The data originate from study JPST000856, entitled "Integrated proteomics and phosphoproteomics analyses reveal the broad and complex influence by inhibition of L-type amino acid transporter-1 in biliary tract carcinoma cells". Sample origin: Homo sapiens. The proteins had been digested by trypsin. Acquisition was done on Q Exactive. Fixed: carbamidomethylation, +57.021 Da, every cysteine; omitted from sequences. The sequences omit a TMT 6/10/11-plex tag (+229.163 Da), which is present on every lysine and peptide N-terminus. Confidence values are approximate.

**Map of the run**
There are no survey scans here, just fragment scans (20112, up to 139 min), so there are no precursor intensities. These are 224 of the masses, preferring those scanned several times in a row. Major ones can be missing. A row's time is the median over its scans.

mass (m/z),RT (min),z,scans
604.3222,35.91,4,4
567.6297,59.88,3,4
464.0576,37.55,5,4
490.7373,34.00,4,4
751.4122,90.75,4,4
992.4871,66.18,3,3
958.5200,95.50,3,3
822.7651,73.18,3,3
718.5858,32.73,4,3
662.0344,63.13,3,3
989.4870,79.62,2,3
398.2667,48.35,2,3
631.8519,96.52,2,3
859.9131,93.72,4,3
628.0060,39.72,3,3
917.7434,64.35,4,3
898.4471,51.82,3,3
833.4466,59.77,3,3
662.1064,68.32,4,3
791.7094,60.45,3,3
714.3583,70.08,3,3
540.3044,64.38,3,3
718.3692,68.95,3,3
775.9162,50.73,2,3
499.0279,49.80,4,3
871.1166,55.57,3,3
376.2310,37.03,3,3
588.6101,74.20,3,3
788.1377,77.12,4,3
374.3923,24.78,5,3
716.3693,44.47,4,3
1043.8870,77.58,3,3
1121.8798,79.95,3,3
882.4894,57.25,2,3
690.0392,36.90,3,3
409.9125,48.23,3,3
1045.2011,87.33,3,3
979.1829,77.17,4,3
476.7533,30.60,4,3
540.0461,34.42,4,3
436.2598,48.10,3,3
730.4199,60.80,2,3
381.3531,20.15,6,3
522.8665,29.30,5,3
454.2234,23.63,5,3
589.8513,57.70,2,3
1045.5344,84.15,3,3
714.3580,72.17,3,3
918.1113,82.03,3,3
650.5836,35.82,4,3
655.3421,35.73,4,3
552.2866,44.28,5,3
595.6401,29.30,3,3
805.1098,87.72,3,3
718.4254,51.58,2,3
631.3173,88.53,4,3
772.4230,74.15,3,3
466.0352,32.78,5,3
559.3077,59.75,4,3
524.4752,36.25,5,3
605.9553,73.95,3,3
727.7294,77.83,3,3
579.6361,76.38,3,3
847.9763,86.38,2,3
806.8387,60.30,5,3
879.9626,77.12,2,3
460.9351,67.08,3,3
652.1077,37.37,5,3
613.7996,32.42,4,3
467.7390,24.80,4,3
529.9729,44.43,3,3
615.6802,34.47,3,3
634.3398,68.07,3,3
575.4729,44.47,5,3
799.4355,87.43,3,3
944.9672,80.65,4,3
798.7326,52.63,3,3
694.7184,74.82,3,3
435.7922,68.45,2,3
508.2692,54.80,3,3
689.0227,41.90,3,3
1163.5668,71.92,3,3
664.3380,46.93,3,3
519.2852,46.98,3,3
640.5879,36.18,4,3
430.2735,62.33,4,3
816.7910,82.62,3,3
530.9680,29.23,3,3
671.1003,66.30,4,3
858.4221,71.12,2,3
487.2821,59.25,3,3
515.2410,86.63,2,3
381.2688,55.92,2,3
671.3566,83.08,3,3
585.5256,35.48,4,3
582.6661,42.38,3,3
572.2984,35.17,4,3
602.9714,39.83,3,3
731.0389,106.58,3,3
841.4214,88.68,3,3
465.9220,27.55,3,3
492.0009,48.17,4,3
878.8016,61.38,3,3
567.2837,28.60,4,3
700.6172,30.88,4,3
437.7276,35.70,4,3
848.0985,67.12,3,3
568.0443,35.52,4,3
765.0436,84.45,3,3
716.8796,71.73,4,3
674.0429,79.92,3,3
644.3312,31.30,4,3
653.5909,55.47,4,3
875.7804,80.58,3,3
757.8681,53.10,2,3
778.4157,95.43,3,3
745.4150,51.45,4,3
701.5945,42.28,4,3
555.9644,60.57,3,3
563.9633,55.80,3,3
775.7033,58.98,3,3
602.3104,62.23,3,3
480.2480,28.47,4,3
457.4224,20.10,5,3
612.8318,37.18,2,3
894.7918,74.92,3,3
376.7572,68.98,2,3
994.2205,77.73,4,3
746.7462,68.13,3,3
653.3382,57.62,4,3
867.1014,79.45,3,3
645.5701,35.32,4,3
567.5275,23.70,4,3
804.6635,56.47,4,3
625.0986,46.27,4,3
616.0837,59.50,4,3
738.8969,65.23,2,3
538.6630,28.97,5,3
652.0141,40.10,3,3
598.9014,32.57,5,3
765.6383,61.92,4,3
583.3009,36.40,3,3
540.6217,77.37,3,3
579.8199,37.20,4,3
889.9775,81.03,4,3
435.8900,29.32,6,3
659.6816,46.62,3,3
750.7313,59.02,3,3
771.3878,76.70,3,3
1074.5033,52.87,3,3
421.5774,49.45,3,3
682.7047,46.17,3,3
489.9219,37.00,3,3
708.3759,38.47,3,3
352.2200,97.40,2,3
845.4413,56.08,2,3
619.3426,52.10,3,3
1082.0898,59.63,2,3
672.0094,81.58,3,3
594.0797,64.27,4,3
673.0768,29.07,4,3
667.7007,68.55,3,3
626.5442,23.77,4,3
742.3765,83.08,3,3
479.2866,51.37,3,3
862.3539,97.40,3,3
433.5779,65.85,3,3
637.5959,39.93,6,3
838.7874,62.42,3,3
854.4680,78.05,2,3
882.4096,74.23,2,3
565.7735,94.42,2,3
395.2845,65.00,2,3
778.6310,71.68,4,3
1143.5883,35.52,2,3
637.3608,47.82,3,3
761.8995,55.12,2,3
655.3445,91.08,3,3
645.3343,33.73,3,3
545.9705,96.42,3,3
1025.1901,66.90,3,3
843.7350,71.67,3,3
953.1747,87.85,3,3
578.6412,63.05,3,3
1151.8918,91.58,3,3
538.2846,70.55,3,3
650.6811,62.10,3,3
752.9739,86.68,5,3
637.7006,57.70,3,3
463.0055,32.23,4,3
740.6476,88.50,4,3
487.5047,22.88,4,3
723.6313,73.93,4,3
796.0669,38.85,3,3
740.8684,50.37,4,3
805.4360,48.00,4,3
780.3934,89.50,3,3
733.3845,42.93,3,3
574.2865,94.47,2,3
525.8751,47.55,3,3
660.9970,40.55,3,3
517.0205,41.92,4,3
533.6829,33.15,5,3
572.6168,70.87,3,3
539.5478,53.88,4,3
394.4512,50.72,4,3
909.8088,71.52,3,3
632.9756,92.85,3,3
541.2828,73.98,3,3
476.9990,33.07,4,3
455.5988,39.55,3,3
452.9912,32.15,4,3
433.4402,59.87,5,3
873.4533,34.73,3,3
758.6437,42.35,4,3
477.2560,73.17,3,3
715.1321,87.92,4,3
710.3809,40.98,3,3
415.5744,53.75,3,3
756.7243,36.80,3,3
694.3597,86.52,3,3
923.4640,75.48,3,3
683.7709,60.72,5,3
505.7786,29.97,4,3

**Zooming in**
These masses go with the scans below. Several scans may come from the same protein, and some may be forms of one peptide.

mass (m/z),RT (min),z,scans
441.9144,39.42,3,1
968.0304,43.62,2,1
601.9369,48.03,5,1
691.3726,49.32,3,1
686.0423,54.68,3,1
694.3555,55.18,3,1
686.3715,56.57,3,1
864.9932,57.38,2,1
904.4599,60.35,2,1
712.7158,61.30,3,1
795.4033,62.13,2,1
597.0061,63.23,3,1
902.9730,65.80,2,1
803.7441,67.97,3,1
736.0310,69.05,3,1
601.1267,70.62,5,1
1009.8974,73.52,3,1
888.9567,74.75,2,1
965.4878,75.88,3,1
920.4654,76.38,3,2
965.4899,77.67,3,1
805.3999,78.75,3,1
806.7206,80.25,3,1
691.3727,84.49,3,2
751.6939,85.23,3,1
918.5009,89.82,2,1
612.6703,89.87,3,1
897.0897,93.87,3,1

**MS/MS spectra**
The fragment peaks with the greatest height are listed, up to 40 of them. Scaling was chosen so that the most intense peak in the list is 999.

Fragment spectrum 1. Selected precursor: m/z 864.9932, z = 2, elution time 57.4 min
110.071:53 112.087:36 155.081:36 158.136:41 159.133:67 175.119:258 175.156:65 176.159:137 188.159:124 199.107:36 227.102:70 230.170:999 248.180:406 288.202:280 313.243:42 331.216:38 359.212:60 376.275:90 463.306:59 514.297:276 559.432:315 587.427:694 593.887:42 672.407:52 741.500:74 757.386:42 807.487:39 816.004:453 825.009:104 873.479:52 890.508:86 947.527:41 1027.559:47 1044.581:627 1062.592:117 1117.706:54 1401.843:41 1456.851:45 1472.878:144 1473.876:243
Candidate sequences:
1. KPGPPLS(+79.97)PEIR 99%
Labelled peaks:
175.119,y(1)
288.202,y(2)
514.297,y(4)
587.427,b(1)
741.500,b(3)
890.508,y(8)-H3PO4
947.527,y(9)-H3PO4
1044.581,y(10)-H3PO4
1117.706,b(7)-H3PO4
672.407,b(9)-H3PO4 2+
559.432,a(1)
816.004,precursor-H3PO4 2+
155.081,int. PG
199.107,int. PE-CO
227.102,int. PE
112.087,imm(R-NH3)
230.170,intact tag

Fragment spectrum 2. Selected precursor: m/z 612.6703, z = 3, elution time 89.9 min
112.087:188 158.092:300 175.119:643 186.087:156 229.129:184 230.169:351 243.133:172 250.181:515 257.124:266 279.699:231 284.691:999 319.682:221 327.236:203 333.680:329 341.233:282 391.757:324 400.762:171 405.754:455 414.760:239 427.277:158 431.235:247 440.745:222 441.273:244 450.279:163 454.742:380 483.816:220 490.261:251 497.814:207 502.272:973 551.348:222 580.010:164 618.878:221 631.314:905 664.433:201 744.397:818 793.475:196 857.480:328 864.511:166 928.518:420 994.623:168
Candidate sequences:
1. IRS(+79.97)IEALLEAGQAR 99%
Labelled peaks:
175.119,y(1)
431.235,y(4)
502.272,y(5)
631.314,y(6)
744.397,y(7)
857.480,y(8)
928.518,y(9)
250.181,b(2) 2+
333.680,b(3) 2+
454.742,b(5) 2+
490.261,b(6) 2+
158.092,y(1)-NH3
229.129,y(2)-NH3
284.691,b(3)-H3PO4 2+
341.233,b(4)-H3PO4 2+
405.754,b(5)-H3PO4 2+
441.273,b(6)-H3PO4 2+
994.623,b(7)-H3PO4
497.814,b(7)-H3PO4 2+
618.878,b(9)-H3PO4 2+
580.010,precursor-H3PO4 3+
186.087,int. GQ
243.133,int. IE
257.124,int. AGQ
112.087,imm(R-NH3)
230.169,intact tag

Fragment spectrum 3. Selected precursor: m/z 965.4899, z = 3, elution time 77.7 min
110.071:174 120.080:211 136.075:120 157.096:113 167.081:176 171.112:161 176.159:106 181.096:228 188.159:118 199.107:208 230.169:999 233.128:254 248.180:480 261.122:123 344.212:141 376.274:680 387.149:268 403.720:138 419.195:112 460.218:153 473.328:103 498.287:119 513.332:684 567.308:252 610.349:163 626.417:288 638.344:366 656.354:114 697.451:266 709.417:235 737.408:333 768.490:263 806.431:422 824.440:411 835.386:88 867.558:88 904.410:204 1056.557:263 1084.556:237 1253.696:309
Candidate sequences:
1. GGPGS(+79.97)AVSPYPTFNPSSDVAALHK 98%
Labelled peaks:
376.274,y(1)
513.332,y(2)
626.417,y(3)
697.451,y(4)
768.490,y(5)
867.558,y(6)
1253.696,y(10)
344.212,b(2)
498.287,b(4)
835.386,b(7)
567.308,b(5)-H3PO4
638.344,b(6)-H3PO4
737.408,b(7)-H3PO4
824.440,b(8)-H3PO4
904.410,b(8)-H2O
1084.556,b(10)-H3PO4
171.112,int. AV
181.096,int. PT-H2O
199.107,int. PT
233.128,int. PY-CO
261.122,int. PY
387.149,int. PSSD
460.218,int. PTFN
110.071,imm(H)
120.080,imm(F)
136.075,imm(Y)
230.169,intact tag

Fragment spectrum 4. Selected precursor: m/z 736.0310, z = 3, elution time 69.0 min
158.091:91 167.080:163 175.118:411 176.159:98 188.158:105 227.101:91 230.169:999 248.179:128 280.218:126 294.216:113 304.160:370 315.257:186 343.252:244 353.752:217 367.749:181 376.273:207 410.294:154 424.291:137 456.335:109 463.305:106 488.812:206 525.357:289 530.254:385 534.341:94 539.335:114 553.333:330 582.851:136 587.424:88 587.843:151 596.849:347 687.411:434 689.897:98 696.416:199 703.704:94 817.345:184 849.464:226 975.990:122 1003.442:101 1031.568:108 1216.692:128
Candidate sequences:
1. KFLEESVSMS(+79.97)PEER 98%
Labelled peaks:
175.118,y(1)
304.160,y(2)
530.254,y(4)
587.424,b(1)
294.216,b(1) 2+
367.749,b(2) 2+
424.291,b(3) 2+
488.812,b(4) 2+
553.333,b(5) 2+
596.849,b(6) 2+
689.897,b(8) 2+
158.091,y(1)-NH3
817.345,y(7)-H3PO4
1003.442,y(9)-H3PO4
587.843,b(6)-H2O 2+
230.169,intact tag

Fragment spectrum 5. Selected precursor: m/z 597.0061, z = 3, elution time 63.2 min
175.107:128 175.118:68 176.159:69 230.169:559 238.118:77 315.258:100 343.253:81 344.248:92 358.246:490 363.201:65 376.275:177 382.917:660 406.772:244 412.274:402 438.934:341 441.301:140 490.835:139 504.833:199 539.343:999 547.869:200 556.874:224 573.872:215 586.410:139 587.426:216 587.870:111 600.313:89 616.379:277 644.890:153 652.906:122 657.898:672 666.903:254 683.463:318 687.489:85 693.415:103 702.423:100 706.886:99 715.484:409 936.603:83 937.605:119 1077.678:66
Candidate sequences:
1. LS(+79.97)TTPAHSPVLK 55%
2. LSTT(+79.97)PAHSPVLK 20%
Labelled peaks for the leading candidate:
376.275,y(1)
1077.678,y(8)
539.343,y(8) 2+
343.253,b(1)
412.274,b(2)-H3PO4
315.258,a(1)
230.169,intact tag

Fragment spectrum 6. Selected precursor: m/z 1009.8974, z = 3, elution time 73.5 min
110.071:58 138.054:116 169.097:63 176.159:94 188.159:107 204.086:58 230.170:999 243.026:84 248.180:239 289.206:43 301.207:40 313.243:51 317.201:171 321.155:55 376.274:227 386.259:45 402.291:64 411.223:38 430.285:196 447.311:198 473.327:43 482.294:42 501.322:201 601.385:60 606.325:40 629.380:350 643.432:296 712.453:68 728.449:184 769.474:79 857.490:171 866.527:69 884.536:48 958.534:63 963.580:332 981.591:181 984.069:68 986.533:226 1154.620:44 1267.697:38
Candidate sequences:
1. SLAQVEEPAIENVKPPGS(+79.97)PVAK 99%
Labelled peaks:
376.274,y(1)
447.311,y(2)
643.432,y(4)
317.201,b(1)
430.285,b(2)
501.322,b(3)
629.380,b(4)
728.449,b(5)
857.490,b(6)
986.533,b(7)
1154.620,b(9)
1267.697,b(10)
984.069,b(14) 2+
712.453,y(5)-H3PO4
769.474,y(6)-H3PO4
866.527,y(7)-H3PO4
963.580,y(8)-H3PO4
482.294,y(8)-H3PO4 2+
289.206,a(1)
402.291,a(2)
473.327,a(3)
601.385,a(4)
958.534,a(7)
169.097,int. PA
411.223,int. EPAI
230.170,intact tag

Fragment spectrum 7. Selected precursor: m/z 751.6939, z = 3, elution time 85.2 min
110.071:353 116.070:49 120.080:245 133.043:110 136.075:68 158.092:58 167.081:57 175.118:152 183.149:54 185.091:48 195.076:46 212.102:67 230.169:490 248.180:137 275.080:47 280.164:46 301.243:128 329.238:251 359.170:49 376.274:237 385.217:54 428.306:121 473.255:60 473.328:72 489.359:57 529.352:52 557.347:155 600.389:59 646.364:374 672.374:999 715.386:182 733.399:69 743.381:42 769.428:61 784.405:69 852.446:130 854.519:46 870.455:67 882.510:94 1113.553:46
Candidate sequences:
1. VVEDPLCNFHS(+79.97)PNFLR 99%
Labelled peaks:
175.118,y(1)
646.364,y(5)
329.238,b(1)
428.306,b(2)
557.347,b(3)
672.374,b(4)
769.428,b(5)
882.510,b(6)
158.092,y(1)-NH3
715.386,y(6)-H3PO4
852.446,y(7)-H3PO4
1113.553,y(9)-H3PO4
301.243,a(1)
529.352,a(3)
854.519,a(6)
212.102,int. PN
275.080,int. CN
359.170,int. PNF
110.071,imm(H)
120.080,imm(F)
133.043,imm(C(cam))
230.169,intact tag

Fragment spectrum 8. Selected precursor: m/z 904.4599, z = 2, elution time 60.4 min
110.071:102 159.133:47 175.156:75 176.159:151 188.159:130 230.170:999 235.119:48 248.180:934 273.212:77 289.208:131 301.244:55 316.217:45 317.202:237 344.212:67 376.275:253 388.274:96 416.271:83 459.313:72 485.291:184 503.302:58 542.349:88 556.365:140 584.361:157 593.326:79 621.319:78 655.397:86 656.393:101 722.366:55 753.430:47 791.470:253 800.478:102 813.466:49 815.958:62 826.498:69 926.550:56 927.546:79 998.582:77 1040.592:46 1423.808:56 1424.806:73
Candidate sequences:
1. SVS(+79.97)VATGLNM(+15.99)M(+15.99)K 85%
2. SVSVAT(+79.97)GLNM(+15.99)M(+15.99)K 15%
Labelled peaks for the leading candidate:
376.275,y(1)
317.202,b(1)
416.271,b(2)
459.313,y(2)-CH4SO
485.291,b(3)-H3PO4
584.361,b(4)-H3PO4
655.397,b(5)-H3PO4
813.466,b(7)-H3PO4
926.550,b(8)-H3PO4
1040.592,b(9)-H3PO4
289.208,a(1)
388.274,a(2)
230.170,intact tag

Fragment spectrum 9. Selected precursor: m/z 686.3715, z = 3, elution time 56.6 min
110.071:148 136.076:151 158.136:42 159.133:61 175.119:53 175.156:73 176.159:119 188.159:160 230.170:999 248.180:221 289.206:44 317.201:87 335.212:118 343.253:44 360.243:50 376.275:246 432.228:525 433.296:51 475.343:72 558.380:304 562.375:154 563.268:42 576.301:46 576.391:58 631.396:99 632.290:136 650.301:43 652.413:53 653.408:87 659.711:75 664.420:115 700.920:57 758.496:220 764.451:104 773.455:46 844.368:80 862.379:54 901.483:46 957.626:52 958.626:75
Candidate sequences:
1. S(+79.97)N(+0.98)MSPDKPVSVK 80%
2. SNMS(+79.97)PDKPVSVK as its M+1 isotope 10%
Labelled peaks for the leading candidate:
376.275,y(1)
475.343,y(2)
562.375,y(3)
758.496,y(5)
558.380,y(6) 2+
664.420,y(8) 2+
773.455,y(10) 2+
650.301,b(7) 2+
764.451,y(10)-H2O 2+
632.290,b(4)-H3PO4
844.368,b(6)-H3PO4
230.170,intact tag

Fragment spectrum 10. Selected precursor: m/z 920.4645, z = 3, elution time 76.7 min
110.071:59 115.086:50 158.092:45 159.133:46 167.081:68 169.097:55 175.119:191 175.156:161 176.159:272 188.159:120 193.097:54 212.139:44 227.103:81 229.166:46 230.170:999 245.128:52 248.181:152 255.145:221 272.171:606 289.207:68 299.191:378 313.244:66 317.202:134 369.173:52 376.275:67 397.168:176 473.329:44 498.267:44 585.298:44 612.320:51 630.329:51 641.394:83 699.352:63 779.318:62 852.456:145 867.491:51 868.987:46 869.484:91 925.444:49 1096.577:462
Candidate sequences:
1. SPSES(+79.97)PEPWKPFPAVSPEPR 65%
2. S(+79.97)PSESPEPWKPFPAVSPEPR 30%
Labelled peaks for the leading candidate:
175.119,y(1)
272.171,y(2)
498.267,y(4)
585.298,y(5)
852.456,y(8)
1096.577,y(10)
868.987,y(13) 2+
317.202,b(1)
630.329,b(4)
158.092,y(1)-NH3
255.145,y(2)-NH3
612.320,b(4)-H2O
699.352,b(5)-H3PO4
779.318,b(5)-H2O
925.444,b(7)-H3PO4
289.207,a(1)
169.097,int. PA
227.103,int. PE
245.128,int. PF
641.394,int. PWK
867.491,int. PEPWK
230.170,intact tag
869.484,y(13) 2+ isotope

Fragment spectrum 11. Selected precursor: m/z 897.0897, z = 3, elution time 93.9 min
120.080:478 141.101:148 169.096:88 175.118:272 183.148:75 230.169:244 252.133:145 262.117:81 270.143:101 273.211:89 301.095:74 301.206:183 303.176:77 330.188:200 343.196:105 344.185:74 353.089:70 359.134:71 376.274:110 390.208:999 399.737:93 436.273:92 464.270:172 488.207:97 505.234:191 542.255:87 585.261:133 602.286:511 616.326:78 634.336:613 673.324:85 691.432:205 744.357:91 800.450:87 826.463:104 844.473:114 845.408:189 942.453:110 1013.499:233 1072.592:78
Candidate sequences:
1. AYTS(+79.97)PLIDMFNNPATAAPN(+0.98)SQR 90%
Labelled peaks:
175.118,y(1)
303.176,y(2)
390.208,y(3)
505.234,y(4)
602.286,y(5)
673.324,y(6)
744.357,y(7)
845.408,y(8)
1013.499,y(10)
301.206,b(1)
464.270,b(2)
942.453,b(6)
488.207,y(4)-NH3
585.261,y(5)-NH3
634.336,b(4)-H3PO4
844.473,b(6)-H3PO4
1072.592,b(8)-H3PO4
273.211,a(1)
436.273,a(2)
141.101,int. PA-CO
169.096,int. PA
252.133,int. PAT-H2O
262.117,int. FN
270.143,int. PAT
120.080,imm(F)
230.169,intact tag

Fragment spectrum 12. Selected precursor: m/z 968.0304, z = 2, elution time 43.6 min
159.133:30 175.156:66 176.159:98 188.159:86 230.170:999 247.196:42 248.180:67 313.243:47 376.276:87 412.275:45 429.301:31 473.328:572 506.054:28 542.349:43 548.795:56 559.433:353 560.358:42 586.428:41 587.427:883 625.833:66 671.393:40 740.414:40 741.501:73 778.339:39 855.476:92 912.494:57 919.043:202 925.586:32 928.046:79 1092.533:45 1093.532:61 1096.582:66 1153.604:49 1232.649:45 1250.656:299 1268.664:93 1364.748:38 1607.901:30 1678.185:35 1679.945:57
Candidate sequences:
1. KPGPSGPS(+79.97)ESPK 50%
2. KPGPSGPSES(+79.97)PK 45%
Labelled peaks for the leading candidate:
376.276,y(1)
473.328,y(2)
560.358,y(3)
587.427,b(1)
741.501,b(3)
925.586,b(5)
542.349,y(3)-H2O
671.393,y(4)-H2O
855.476,y(6)-H3PO4
912.494,y(7)-H3PO4
1096.582,y(9)-H3PO4
548.795,y(9)-H3PO4 2+
1153.604,y(10)-H3PO4
1250.656,y(11)-H3PO4
625.833,y(11)-H3PO4 2+
1364.748,b(10)-H3PO4
559.433,a(1)
919.043,precursor-H3PO4 2+
230.170,intact tag

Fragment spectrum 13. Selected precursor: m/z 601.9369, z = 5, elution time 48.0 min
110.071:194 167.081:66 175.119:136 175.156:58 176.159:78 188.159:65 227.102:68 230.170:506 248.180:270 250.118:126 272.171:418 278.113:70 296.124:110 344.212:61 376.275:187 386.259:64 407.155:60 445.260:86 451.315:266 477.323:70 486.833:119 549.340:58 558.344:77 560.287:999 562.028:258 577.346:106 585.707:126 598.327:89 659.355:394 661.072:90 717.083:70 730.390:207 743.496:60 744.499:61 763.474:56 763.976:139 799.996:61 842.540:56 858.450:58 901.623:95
Candidate sequences:
1. NTDVAQS(+79.97)PEAPKQEAPAKK 99%
Labelled peaks:
376.275,y(1)
901.623,y(4)
451.315,y(4) 2+
486.833,y(5) 2+
842.540,y(9) 2+
562.028,y(9) 3+
585.707,y(10) 3+
661.072,y(12) 3+
344.212,b(1)
445.260,b(2)
560.287,b(3)
659.355,b(4)
730.390,b(5)
858.450,b(6)
598.327,precursor-H2O 5+
227.102,int. PE
230.170,intact tag

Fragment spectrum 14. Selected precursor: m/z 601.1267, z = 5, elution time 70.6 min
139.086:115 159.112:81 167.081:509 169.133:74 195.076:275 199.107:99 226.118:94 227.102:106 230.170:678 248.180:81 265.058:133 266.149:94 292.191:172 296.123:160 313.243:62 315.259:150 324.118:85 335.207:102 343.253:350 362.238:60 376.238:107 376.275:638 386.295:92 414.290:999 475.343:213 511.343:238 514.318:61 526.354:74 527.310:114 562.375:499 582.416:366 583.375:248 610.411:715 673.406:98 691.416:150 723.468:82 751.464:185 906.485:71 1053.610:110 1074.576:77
Candidate sequences:
1. LAPVPS(+79.97)PEPQKPAPVS(+79.97)PESVK 90%
Labelled peaks:
376.275,y(1)
475.343,y(2)
562.375,y(3)
691.416,y(4)
343.253,b(1)
414.290,b(2)
511.343,b(3)
610.411,b(4)
673.406,y(4)-H2O
1053.610,y(8)-H3PO4
527.310,y(8)-H3PO4 2+
315.259,a(1)
386.295,a(2)
582.416,a(4)
199.107,int. PE-CO
226.118,int. PQ
227.102,int. PE
265.058,int. PS(+79.97)
266.149,int. PAP
526.354,int. KPA
583.375,int. PQK
751.464,int. PQKPA
230.170,intact tag

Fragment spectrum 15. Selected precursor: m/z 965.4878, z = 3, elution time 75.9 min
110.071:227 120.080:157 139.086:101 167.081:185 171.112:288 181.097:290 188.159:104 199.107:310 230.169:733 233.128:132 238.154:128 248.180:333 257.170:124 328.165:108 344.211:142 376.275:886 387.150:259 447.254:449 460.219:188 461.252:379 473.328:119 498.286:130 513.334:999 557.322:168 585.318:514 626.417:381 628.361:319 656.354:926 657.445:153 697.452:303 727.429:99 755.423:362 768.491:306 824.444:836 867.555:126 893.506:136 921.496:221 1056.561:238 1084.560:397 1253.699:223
Same precursor as scan 3, but 2 min earlier. A modification may sit on another residue here, which would move the fragments between the two sites. Shared peaks include that scan's b(4), y(1), y(2), y(3), y(4), y(5), y(6) and y(10).
Candidate sequences:
1. GGPGSAVS(+79.97)PYPTFNPSSDVAALHK 98%
Labelled peaks:
376.275,y(1)
513.334,y(2)
257.170,y(2) 2+
626.417,y(3)
697.452,y(4)
768.491,y(5)
867.555,y(6)
1253.699,y(10)
344.211,b(2)
498.286,b(4)
585.318,b(5)
656.354,b(6)
755.423,b(7)
824.444,b(8)-H3PO4
921.496,b(9)-H3PO4
1084.560,b(10)-H3PO4
557.322,a(5)
628.361,a(6)
727.429,a(7)
171.112,int. AV
181.097,int. PT-H2O
199.107,int. PT
387.150,int. PSSD
460.219,int. PTFN
110.071,imm(H)
120.080,imm(F)
230.169,intact tag

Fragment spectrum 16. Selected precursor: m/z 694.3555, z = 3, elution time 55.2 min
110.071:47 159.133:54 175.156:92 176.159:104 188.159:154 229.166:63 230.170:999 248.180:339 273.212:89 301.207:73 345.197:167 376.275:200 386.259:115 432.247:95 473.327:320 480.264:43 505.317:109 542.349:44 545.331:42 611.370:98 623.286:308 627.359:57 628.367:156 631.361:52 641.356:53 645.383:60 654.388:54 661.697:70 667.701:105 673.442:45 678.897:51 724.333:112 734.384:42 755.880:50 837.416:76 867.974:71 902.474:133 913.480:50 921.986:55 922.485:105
Candidate sequences:
1. DYDTLSKCS(+79.97)PK 99%
Labelled peaks:
376.275,y(1)
473.327,y(2)
345.197,b(1)
623.286,b(3)
724.333,b(4)
837.416,b(5)
641.356,b(7) 2+
542.349,y(3)-H3PO4
755.880,b(9)-H3PO4 2+
480.264,a(2)
661.697,precursor-H3PO4 3+
230.170,intact tag

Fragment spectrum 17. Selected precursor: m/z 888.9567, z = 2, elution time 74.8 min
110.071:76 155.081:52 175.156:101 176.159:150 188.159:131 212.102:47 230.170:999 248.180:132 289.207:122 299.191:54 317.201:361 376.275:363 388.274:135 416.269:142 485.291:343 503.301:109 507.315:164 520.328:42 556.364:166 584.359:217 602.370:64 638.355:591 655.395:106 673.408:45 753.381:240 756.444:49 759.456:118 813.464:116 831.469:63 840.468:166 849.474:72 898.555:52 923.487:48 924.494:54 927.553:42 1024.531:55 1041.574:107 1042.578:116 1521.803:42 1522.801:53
Relative to scan 8, the neutral mass is about 31.01 Da lighter. Shared peaks include that scan's b(1), b(2) and y(1).
Candidate sequences:
1. SVSVAT(+79.97)GLN(+0.98)MMK 90%
Labelled peaks:
376.275,y(1)
507.315,y(2)
638.355,y(3)
753.381,y(4)
923.487,y(6)
317.201,b(1)
416.269,b(2)
503.301,b(3)
602.370,b(4)
673.408,b(5)
1024.531,b(8)
485.291,b(3)-H2O
584.359,b(4)-H2O
655.395,b(5)-H2O
756.444,b(6)-H3PO4
813.464,b(7)-H3PO4
1041.574,b(9)-H3PO4
289.207,a(1)
388.274,a(2)
230.170,intact tag
924.494,y(6) isotope
1042.578,b(9)-H3PO4 isotope

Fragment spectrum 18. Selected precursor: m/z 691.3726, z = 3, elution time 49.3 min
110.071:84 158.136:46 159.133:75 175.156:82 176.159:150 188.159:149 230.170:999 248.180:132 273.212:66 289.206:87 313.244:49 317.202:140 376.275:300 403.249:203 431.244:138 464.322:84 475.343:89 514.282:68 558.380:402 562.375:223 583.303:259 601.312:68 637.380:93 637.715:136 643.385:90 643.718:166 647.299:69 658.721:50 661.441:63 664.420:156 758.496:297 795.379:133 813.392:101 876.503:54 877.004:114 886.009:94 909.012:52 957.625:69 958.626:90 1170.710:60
Candidate sequences:
1. SNM(+15.99)S(+79.97)PDKPVSVK 99%
Labelled peaks:
376.275,y(1)
475.343,y(2)
562.375,y(3)
661.441,y(4)
758.496,y(5)
558.380,y(6) 2+
664.420,y(8) 2+
317.202,b(1)
431.244,b(2)
514.282,b(3)-CH4SO
647.299,b(4)-H3PO4
289.206,a(1)
403.249,a(2)
230.170,intact tag

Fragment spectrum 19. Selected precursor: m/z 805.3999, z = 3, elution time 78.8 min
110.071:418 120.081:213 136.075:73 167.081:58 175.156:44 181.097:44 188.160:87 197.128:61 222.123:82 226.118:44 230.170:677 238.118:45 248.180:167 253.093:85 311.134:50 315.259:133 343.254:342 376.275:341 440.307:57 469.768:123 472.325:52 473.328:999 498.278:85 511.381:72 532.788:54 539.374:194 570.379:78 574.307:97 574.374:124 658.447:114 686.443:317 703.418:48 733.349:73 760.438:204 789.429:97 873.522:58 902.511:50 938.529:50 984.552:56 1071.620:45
Candidate sequences:
1. IPVFHN(+0.98)GS(+79.97)T(+79.97)PTLGETPK 90%
Labelled peaks:
376.275,y(1)
473.328,y(2)
574.374,y(3)
703.418,y(4)
760.438,y(5)
873.522,y(6)
1071.620,y(8)
343.254,b(1)
440.307,b(2)
539.374,b(3)
686.443,b(4)
938.529,b(6)
469.768,b(6) 2+
498.278,b(7) 2+
532.788,b(8)-H3PO4 2+
315.259,a(1)
511.381,a(3)
658.447,a(4)
197.128,int. PV
253.093,int. HN(+0.98)
110.071,imm(H)
120.081,imm(F)
230.170,intact tag

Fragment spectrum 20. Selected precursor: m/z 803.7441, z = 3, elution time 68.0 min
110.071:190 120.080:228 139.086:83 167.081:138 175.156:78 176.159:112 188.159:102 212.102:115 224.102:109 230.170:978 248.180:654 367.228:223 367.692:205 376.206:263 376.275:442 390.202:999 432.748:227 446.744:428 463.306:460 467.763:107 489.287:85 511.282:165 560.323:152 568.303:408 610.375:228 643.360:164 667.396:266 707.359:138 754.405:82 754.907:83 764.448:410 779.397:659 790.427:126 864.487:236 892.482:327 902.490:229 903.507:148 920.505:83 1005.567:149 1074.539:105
Candidate sequences:
1. HGSGPNIILTGDSS(+79.97)PGFSK 70%
2. HGSGPNIILTGDS(+79.97)SPGFSK 20%
3. HGSGPNIILT(+79.97)GDSSPGFSK 5%
Labelled peaks for the leading candidate:
376.275,y(1)
463.306,y(2)
610.375,y(3)
667.396,y(4)
764.448,y(5)
367.228,b(1)
511.282,b(3)
568.303,b(4)
779.397,b(6)
390.202,b(6) 2+
892.482,b(7)
446.744,b(7) 2+
1005.567,b(8)
920.505,y(7)-H3PO4
864.487,a(7)
212.102,int. PN
110.071,imm(H)
120.080,imm(F)
230.170,intact tag

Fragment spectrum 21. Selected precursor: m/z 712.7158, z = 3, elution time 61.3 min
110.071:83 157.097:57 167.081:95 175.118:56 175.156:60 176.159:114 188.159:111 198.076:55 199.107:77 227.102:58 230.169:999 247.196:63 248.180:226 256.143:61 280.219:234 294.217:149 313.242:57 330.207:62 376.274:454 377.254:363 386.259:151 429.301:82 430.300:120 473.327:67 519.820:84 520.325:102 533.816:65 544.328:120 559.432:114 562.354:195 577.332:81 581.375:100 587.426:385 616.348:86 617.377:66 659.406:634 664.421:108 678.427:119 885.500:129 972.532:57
Candidate sequences:
1. KPS(+79.97)PSESPEPWK 85%
2. KPSPS(+79.97)ESPEPWK 10%
Labelled peaks for the leading candidate:
376.274,y(1)
562.354,y(2)
659.406,y(3)
330.207,y(3) 2+
885.500,y(5)
972.532,y(6)
587.426,b(1)
294.217,b(1) 2+
377.254,b(3)-H3PO4 2+
533.816,b(6)-H3PO4 2+
577.332,b(7)-H3PO4 2+
559.432,a(1)
199.107,int. PE-CO
227.102,int. PE
230.169,intact tag

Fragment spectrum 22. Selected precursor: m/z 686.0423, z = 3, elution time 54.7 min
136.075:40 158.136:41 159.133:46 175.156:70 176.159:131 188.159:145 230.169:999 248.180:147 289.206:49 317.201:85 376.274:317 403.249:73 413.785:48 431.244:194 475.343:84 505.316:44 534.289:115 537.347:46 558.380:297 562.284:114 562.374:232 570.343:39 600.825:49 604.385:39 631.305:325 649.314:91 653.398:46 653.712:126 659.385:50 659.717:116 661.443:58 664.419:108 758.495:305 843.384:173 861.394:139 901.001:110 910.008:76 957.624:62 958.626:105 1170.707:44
Relative to scan 18, this peptide measures about 15.99 Da lighter. Shared peaks include that scan's b(2), y(1), y(2), y(3), y(4), y(5), y(6) 2+ and y(8) 2+.
Candidate sequences:
1. SNMS(+79.97)PDKPVSVK 99%
Labelled peaks:
376.274,y(1)
475.343,y(2)
562.374,y(3)
661.443,y(4)
758.495,y(5)
558.380,y(6) 2+
664.419,y(8) 2+
317.201,b(1)
431.244,b(2)
562.284,b(3)
631.305,b(4)-H3PO4
843.384,b(6)-H3PO4
600.825,b(7)-H3PO4 2+
289.206,a(1)
403.249,a(2)
534.289,a(3)
570.343,int. PDK
230.169,intact tag

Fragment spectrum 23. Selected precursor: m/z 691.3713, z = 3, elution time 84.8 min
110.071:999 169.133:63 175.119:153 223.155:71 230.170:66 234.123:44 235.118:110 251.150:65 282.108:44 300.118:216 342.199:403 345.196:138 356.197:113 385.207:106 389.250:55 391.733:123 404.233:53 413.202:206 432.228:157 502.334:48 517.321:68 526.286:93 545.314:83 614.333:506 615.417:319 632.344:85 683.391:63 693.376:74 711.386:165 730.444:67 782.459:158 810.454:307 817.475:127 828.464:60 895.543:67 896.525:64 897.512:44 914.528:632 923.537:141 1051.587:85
Candidate sequences:
1. DSLS(+79.97)PVLHPSDLILTR 99%
Labelled peaks:
175.119,y(1)
389.250,y(3)
502.334,y(4)
615.417,y(5)
730.444,y(6)
817.475,y(7)
914.528,y(8)
1051.587,y(9)
345.196,b(1)
432.228,b(2)
545.314,b(3)
896.525,y(8)-H2O
614.333,b(4)-H3PO4
711.386,b(5)-H3PO4
810.454,b(6)-H3PO4
923.537,b(7)-H3PO4
404.233,a(2)
517.321,a(3)
223.155,int. LH-CO
235.118,int. HP
251.150,int. LH
282.108,int. PSD-H2O
300.118,int. PSD
342.199,int. DLI
413.202,int. PSDL
526.286,int. PSDLI
110.071,imm(H)
230.170,intact tag

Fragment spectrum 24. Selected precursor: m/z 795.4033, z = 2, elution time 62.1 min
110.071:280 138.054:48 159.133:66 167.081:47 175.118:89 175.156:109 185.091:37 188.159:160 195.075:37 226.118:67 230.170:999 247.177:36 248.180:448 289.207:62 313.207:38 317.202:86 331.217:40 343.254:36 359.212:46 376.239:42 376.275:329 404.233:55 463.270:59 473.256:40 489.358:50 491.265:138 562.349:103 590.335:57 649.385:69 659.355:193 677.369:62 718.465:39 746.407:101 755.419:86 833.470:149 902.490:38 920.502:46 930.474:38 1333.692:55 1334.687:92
Candidate sequences:
1. SSSVS(+79.97)PSSWK 98%
Labelled peaks:
376.275,y(1)
562.349,y(2)
649.385,y(3)
833.470,y(5)
317.202,b(1)
404.233,b(2)
491.265,b(3)
590.335,b(4)
902.490,y(6)-H3PO4
473.256,b(3)-H2O
659.355,b(5)-H3PO4
930.474,b(8)-H3PO4
289.207,a(1)
376.239,a(2)
463.270,a(3)
746.407,precursor-H3PO4 2+
230.170,intact tag

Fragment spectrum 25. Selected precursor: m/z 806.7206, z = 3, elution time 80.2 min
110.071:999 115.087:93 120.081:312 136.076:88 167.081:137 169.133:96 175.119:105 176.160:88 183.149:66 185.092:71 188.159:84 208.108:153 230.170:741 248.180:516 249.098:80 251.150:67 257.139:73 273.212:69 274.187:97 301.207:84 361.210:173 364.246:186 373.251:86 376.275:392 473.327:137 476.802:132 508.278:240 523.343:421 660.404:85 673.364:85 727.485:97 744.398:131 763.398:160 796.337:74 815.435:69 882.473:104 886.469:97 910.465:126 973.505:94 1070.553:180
Candidate sequences:
1. MFPTGFSS(+79.97)PSPSAAAAAQEVR 50%
2. MFPTGFSSPS(+79.97)PSAAAAAQEVR 35%
3. MFPTGFS(+79.97)SPSPSAAAAAQEVR 10%
Labelled peaks for the leading candidate:
175.119,y(1)
274.187,y(2)
673.364,y(6)
744.398,y(7)
815.435,y(8)
886.469,y(9)
973.505,y(10)
1070.553,y(11)
361.210,b(1)
508.278,b(2)
763.398,b(5)
910.465,b(6)
257.139,y(4)-H2O 2+
882.473,a(6)
120.081,imm(F)
230.170,intact tag

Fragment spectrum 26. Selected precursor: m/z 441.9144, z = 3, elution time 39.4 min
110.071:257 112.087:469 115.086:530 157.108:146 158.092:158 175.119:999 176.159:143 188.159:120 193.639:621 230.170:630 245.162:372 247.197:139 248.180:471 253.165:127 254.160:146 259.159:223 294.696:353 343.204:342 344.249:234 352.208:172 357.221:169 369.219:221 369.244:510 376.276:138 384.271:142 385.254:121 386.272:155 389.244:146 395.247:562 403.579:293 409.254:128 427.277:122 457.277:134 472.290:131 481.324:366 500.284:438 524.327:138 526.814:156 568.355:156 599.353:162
Candidate sequences:
1. RMVS(+79.97)PLRR 99%
Labelled peaks:
175.119,y(1)
386.272,b(1)
193.639,b(1) 2+
259.159,b(2) 2+
157.108,y(1)-H2O
158.092,y(1)-NH3
427.277,y(3)-NH3
524.327,y(4)-NH3
500.284,b(2)-NH3
599.353,b(3)-NH3
343.204,b(4)-H3PO4 2+
409.254,precursor-H3PO4 3+
112.087,imm(R-NH3)
230.170,intact tag

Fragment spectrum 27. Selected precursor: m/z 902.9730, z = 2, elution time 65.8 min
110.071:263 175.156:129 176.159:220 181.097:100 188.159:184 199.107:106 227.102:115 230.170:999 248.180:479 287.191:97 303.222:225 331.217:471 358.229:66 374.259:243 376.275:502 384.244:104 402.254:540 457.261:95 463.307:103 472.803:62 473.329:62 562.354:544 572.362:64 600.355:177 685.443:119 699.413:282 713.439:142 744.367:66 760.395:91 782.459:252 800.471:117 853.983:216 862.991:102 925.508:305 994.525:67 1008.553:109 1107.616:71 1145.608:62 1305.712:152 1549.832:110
Candidate sequences:
1. TAPTLS(+79.97)PEHWK 99%
Labelled peaks:
376.275,y(1)
562.354,y(2)
699.413,y(3)
925.508,y(5)
331.217,b(1)
402.254,b(2)
600.355,b(4)
713.439,b(5)
994.525,y(6)-H3PO4
1107.616,y(7)-H3PO4
1305.712,y(9)-H3PO4
384.244,b(2)-H2O
782.459,b(6)-H3PO4
1008.553,b(8)-H3PO4
1145.608,b(9)-H3PO4
303.222,a(1)
374.259,a(2)
572.362,a(4)
685.443,a(5)
853.983,precursor-H3PO4 2+
181.097,int. PT-H2O
199.107,int. PT
227.102,int. PE
110.071,imm(H)
230.170,intact tag

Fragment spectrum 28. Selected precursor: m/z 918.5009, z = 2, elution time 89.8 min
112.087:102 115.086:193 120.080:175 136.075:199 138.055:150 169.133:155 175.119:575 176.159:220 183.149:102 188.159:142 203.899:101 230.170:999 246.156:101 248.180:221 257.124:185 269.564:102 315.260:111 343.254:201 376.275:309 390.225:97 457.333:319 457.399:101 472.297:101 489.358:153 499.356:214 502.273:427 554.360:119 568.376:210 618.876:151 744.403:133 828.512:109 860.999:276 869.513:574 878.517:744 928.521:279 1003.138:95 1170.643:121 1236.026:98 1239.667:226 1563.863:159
Same neutral mass as scan 2, at another charge and at about the same time. Recurring here: that scan's y(1), y(5), y(7) and y(9).
Candidate sequences:
1. IRS(+79.97)IEALLEAGQAR 99%
Labelled peaks:
175.119,y(1)
246.156,y(2)
502.273,y(5)
744.403,y(7)
928.521,y(9)
1170.643,y(11)
343.254,b(1)
499.356,b(2)
1239.667,y(12)-H3PO4
568.376,b(3)-H3PO4
554.360,b(8)-H3PO4 2+
618.876,b(9)-H3PO4 2+
315.260,a(1)
869.513,precursor-H3PO4 2+
257.124,int. AGQ
112.087,imm(R-NH3)
230.170,intact tag

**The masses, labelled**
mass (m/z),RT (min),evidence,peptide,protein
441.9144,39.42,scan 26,RMVS(+79.97)PLRR,CRTC2
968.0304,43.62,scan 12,KPGPSGPS(+79.97)ESPK (site uncertain),CHAMP1
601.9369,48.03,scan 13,NTDVAQS(+79.97)PEAPKQEAPAKK,RRBP1
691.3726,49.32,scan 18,SNM(+15.99)S(+79.97)PDKPVSVK,a variant or close relative of SLC4A7
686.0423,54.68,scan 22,SNMS(+79.97)PDKPVSVK,a variant or close relative of SLC4A7
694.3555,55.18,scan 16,DYDTLSKCS(+79.97)PK,BAIAP2L1
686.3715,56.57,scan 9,S(+79.97)N(+0.98)MSPDKPVSVK (modification uncertain),a variant or close relative of SLC4A7
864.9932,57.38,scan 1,KPGPPLS(+79.97)PEIR,CHAMP1
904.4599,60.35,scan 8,SVS(+79.97)VATGLNM(+15.99)M(+15.99)K (site uncertain),BAIAP2L1
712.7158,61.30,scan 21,KPS(+79.97)PSESPEPWK (site uncertain),CHAMP1
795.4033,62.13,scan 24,SSSVS(+79.97)PSSWK,CHAMP1
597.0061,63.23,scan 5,LS(+79.97)TTPAHSPVLK (uncertain),"AMOTL1, if the peptide is right"
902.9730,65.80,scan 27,TAPTLS(+79.97)PEHWK,CHAMP1
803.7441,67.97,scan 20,HGSGPNIILTGDSS(+79.97)PGFSK (site uncertain),CRTC2
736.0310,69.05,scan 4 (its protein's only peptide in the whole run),KFLEESVSMS(+79.97)PEER,UCHL3 (rests on one peptide)
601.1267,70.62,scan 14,LAPVPS(+79.97)PEPQKPAPVS(+79.97)PESVK,CHAMP1
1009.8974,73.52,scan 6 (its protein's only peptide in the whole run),SLAQVEEPAIENVKPPGS(+79.97)PVAK,MCM9 (rests on one peptide)
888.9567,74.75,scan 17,SVSVAT(+79.97)GLN(+0.98)MMK,BAIAP2L1
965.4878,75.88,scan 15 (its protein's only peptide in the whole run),GGPGSAVS(+79.97)PYPTFNPSSDVAALHK,ANXA1 (rests on one peptide)
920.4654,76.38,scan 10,SPSES(+79.97)PEPWKPFPAVSPEPR (site uncertain),CHAMP1
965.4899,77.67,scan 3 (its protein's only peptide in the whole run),GGPGS(+79.97)AVSPYPTFNPSSDVAALHK,ANXA1 (rests on one peptide)
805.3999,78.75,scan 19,IPVFHN(+0.98)GS(+79.97)T(+79.97)PTLGETPK,SLC4A7
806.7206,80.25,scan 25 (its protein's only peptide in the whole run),MFPTGFSS(+79.97)PSPSAAAAAQEVR (site uncertain),a variant or close relative of CUL4B (rests on one peptide)
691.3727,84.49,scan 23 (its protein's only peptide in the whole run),DSLS(+79.97)PVLHPSDLILTR,GPN1 (rests on one peptide)
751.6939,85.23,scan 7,VVEDPLCNFHS(+79.97)PNFLR,AMOTL1
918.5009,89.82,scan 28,IRS(+79.97)IEALLEAGQAR,RRBP1
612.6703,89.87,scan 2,IRS(+79.97)IEALLEAGQAR,RRBP1
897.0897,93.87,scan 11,AYTS(+79.97)PLIDMFNNPATAAPN(+0.98)SQR,BAIAP2L1

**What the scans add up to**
- Scans 1, 10, 12, 14, 21, 24 and 27: 7 peptides of Chromosome alignment-maintaining phosphoprotein 1 (CHAMP1, Q96JM3). These scans cover residues 199-219, 280-301, 372-381, 400-410, 421-431 and 498-509 of its 812 residues.
- Scans 2, 13 and 28: 2 peptides of Ribosome-binding protein 1 (RRBP1, Q9P2E9). These scans cover residues 609-627 and 957-970 of its 1410 residues.
- Scans 8, 11, 16 and 17: 3 peptides of BAR/IMD domain-containing adapter protein 2-like 1 (BAIAP2L1, Q9UHR4). These scans cover residues 273-283, 292-313 and 329-340 of its 511 residues.
- Scans 9, 18, 19 and 22: 2 peptides of Sodium bicarbonate cotransporter 3 (SLC4A7, Q9Y6M7) or of its close relatives.
- Scans 20 and 26: 2 peptides of CREB-regulated transcription coactivator 2 (CRTC2, Q53ET0). These scans cover residues 113-120 and 611-629 of its 693 residues.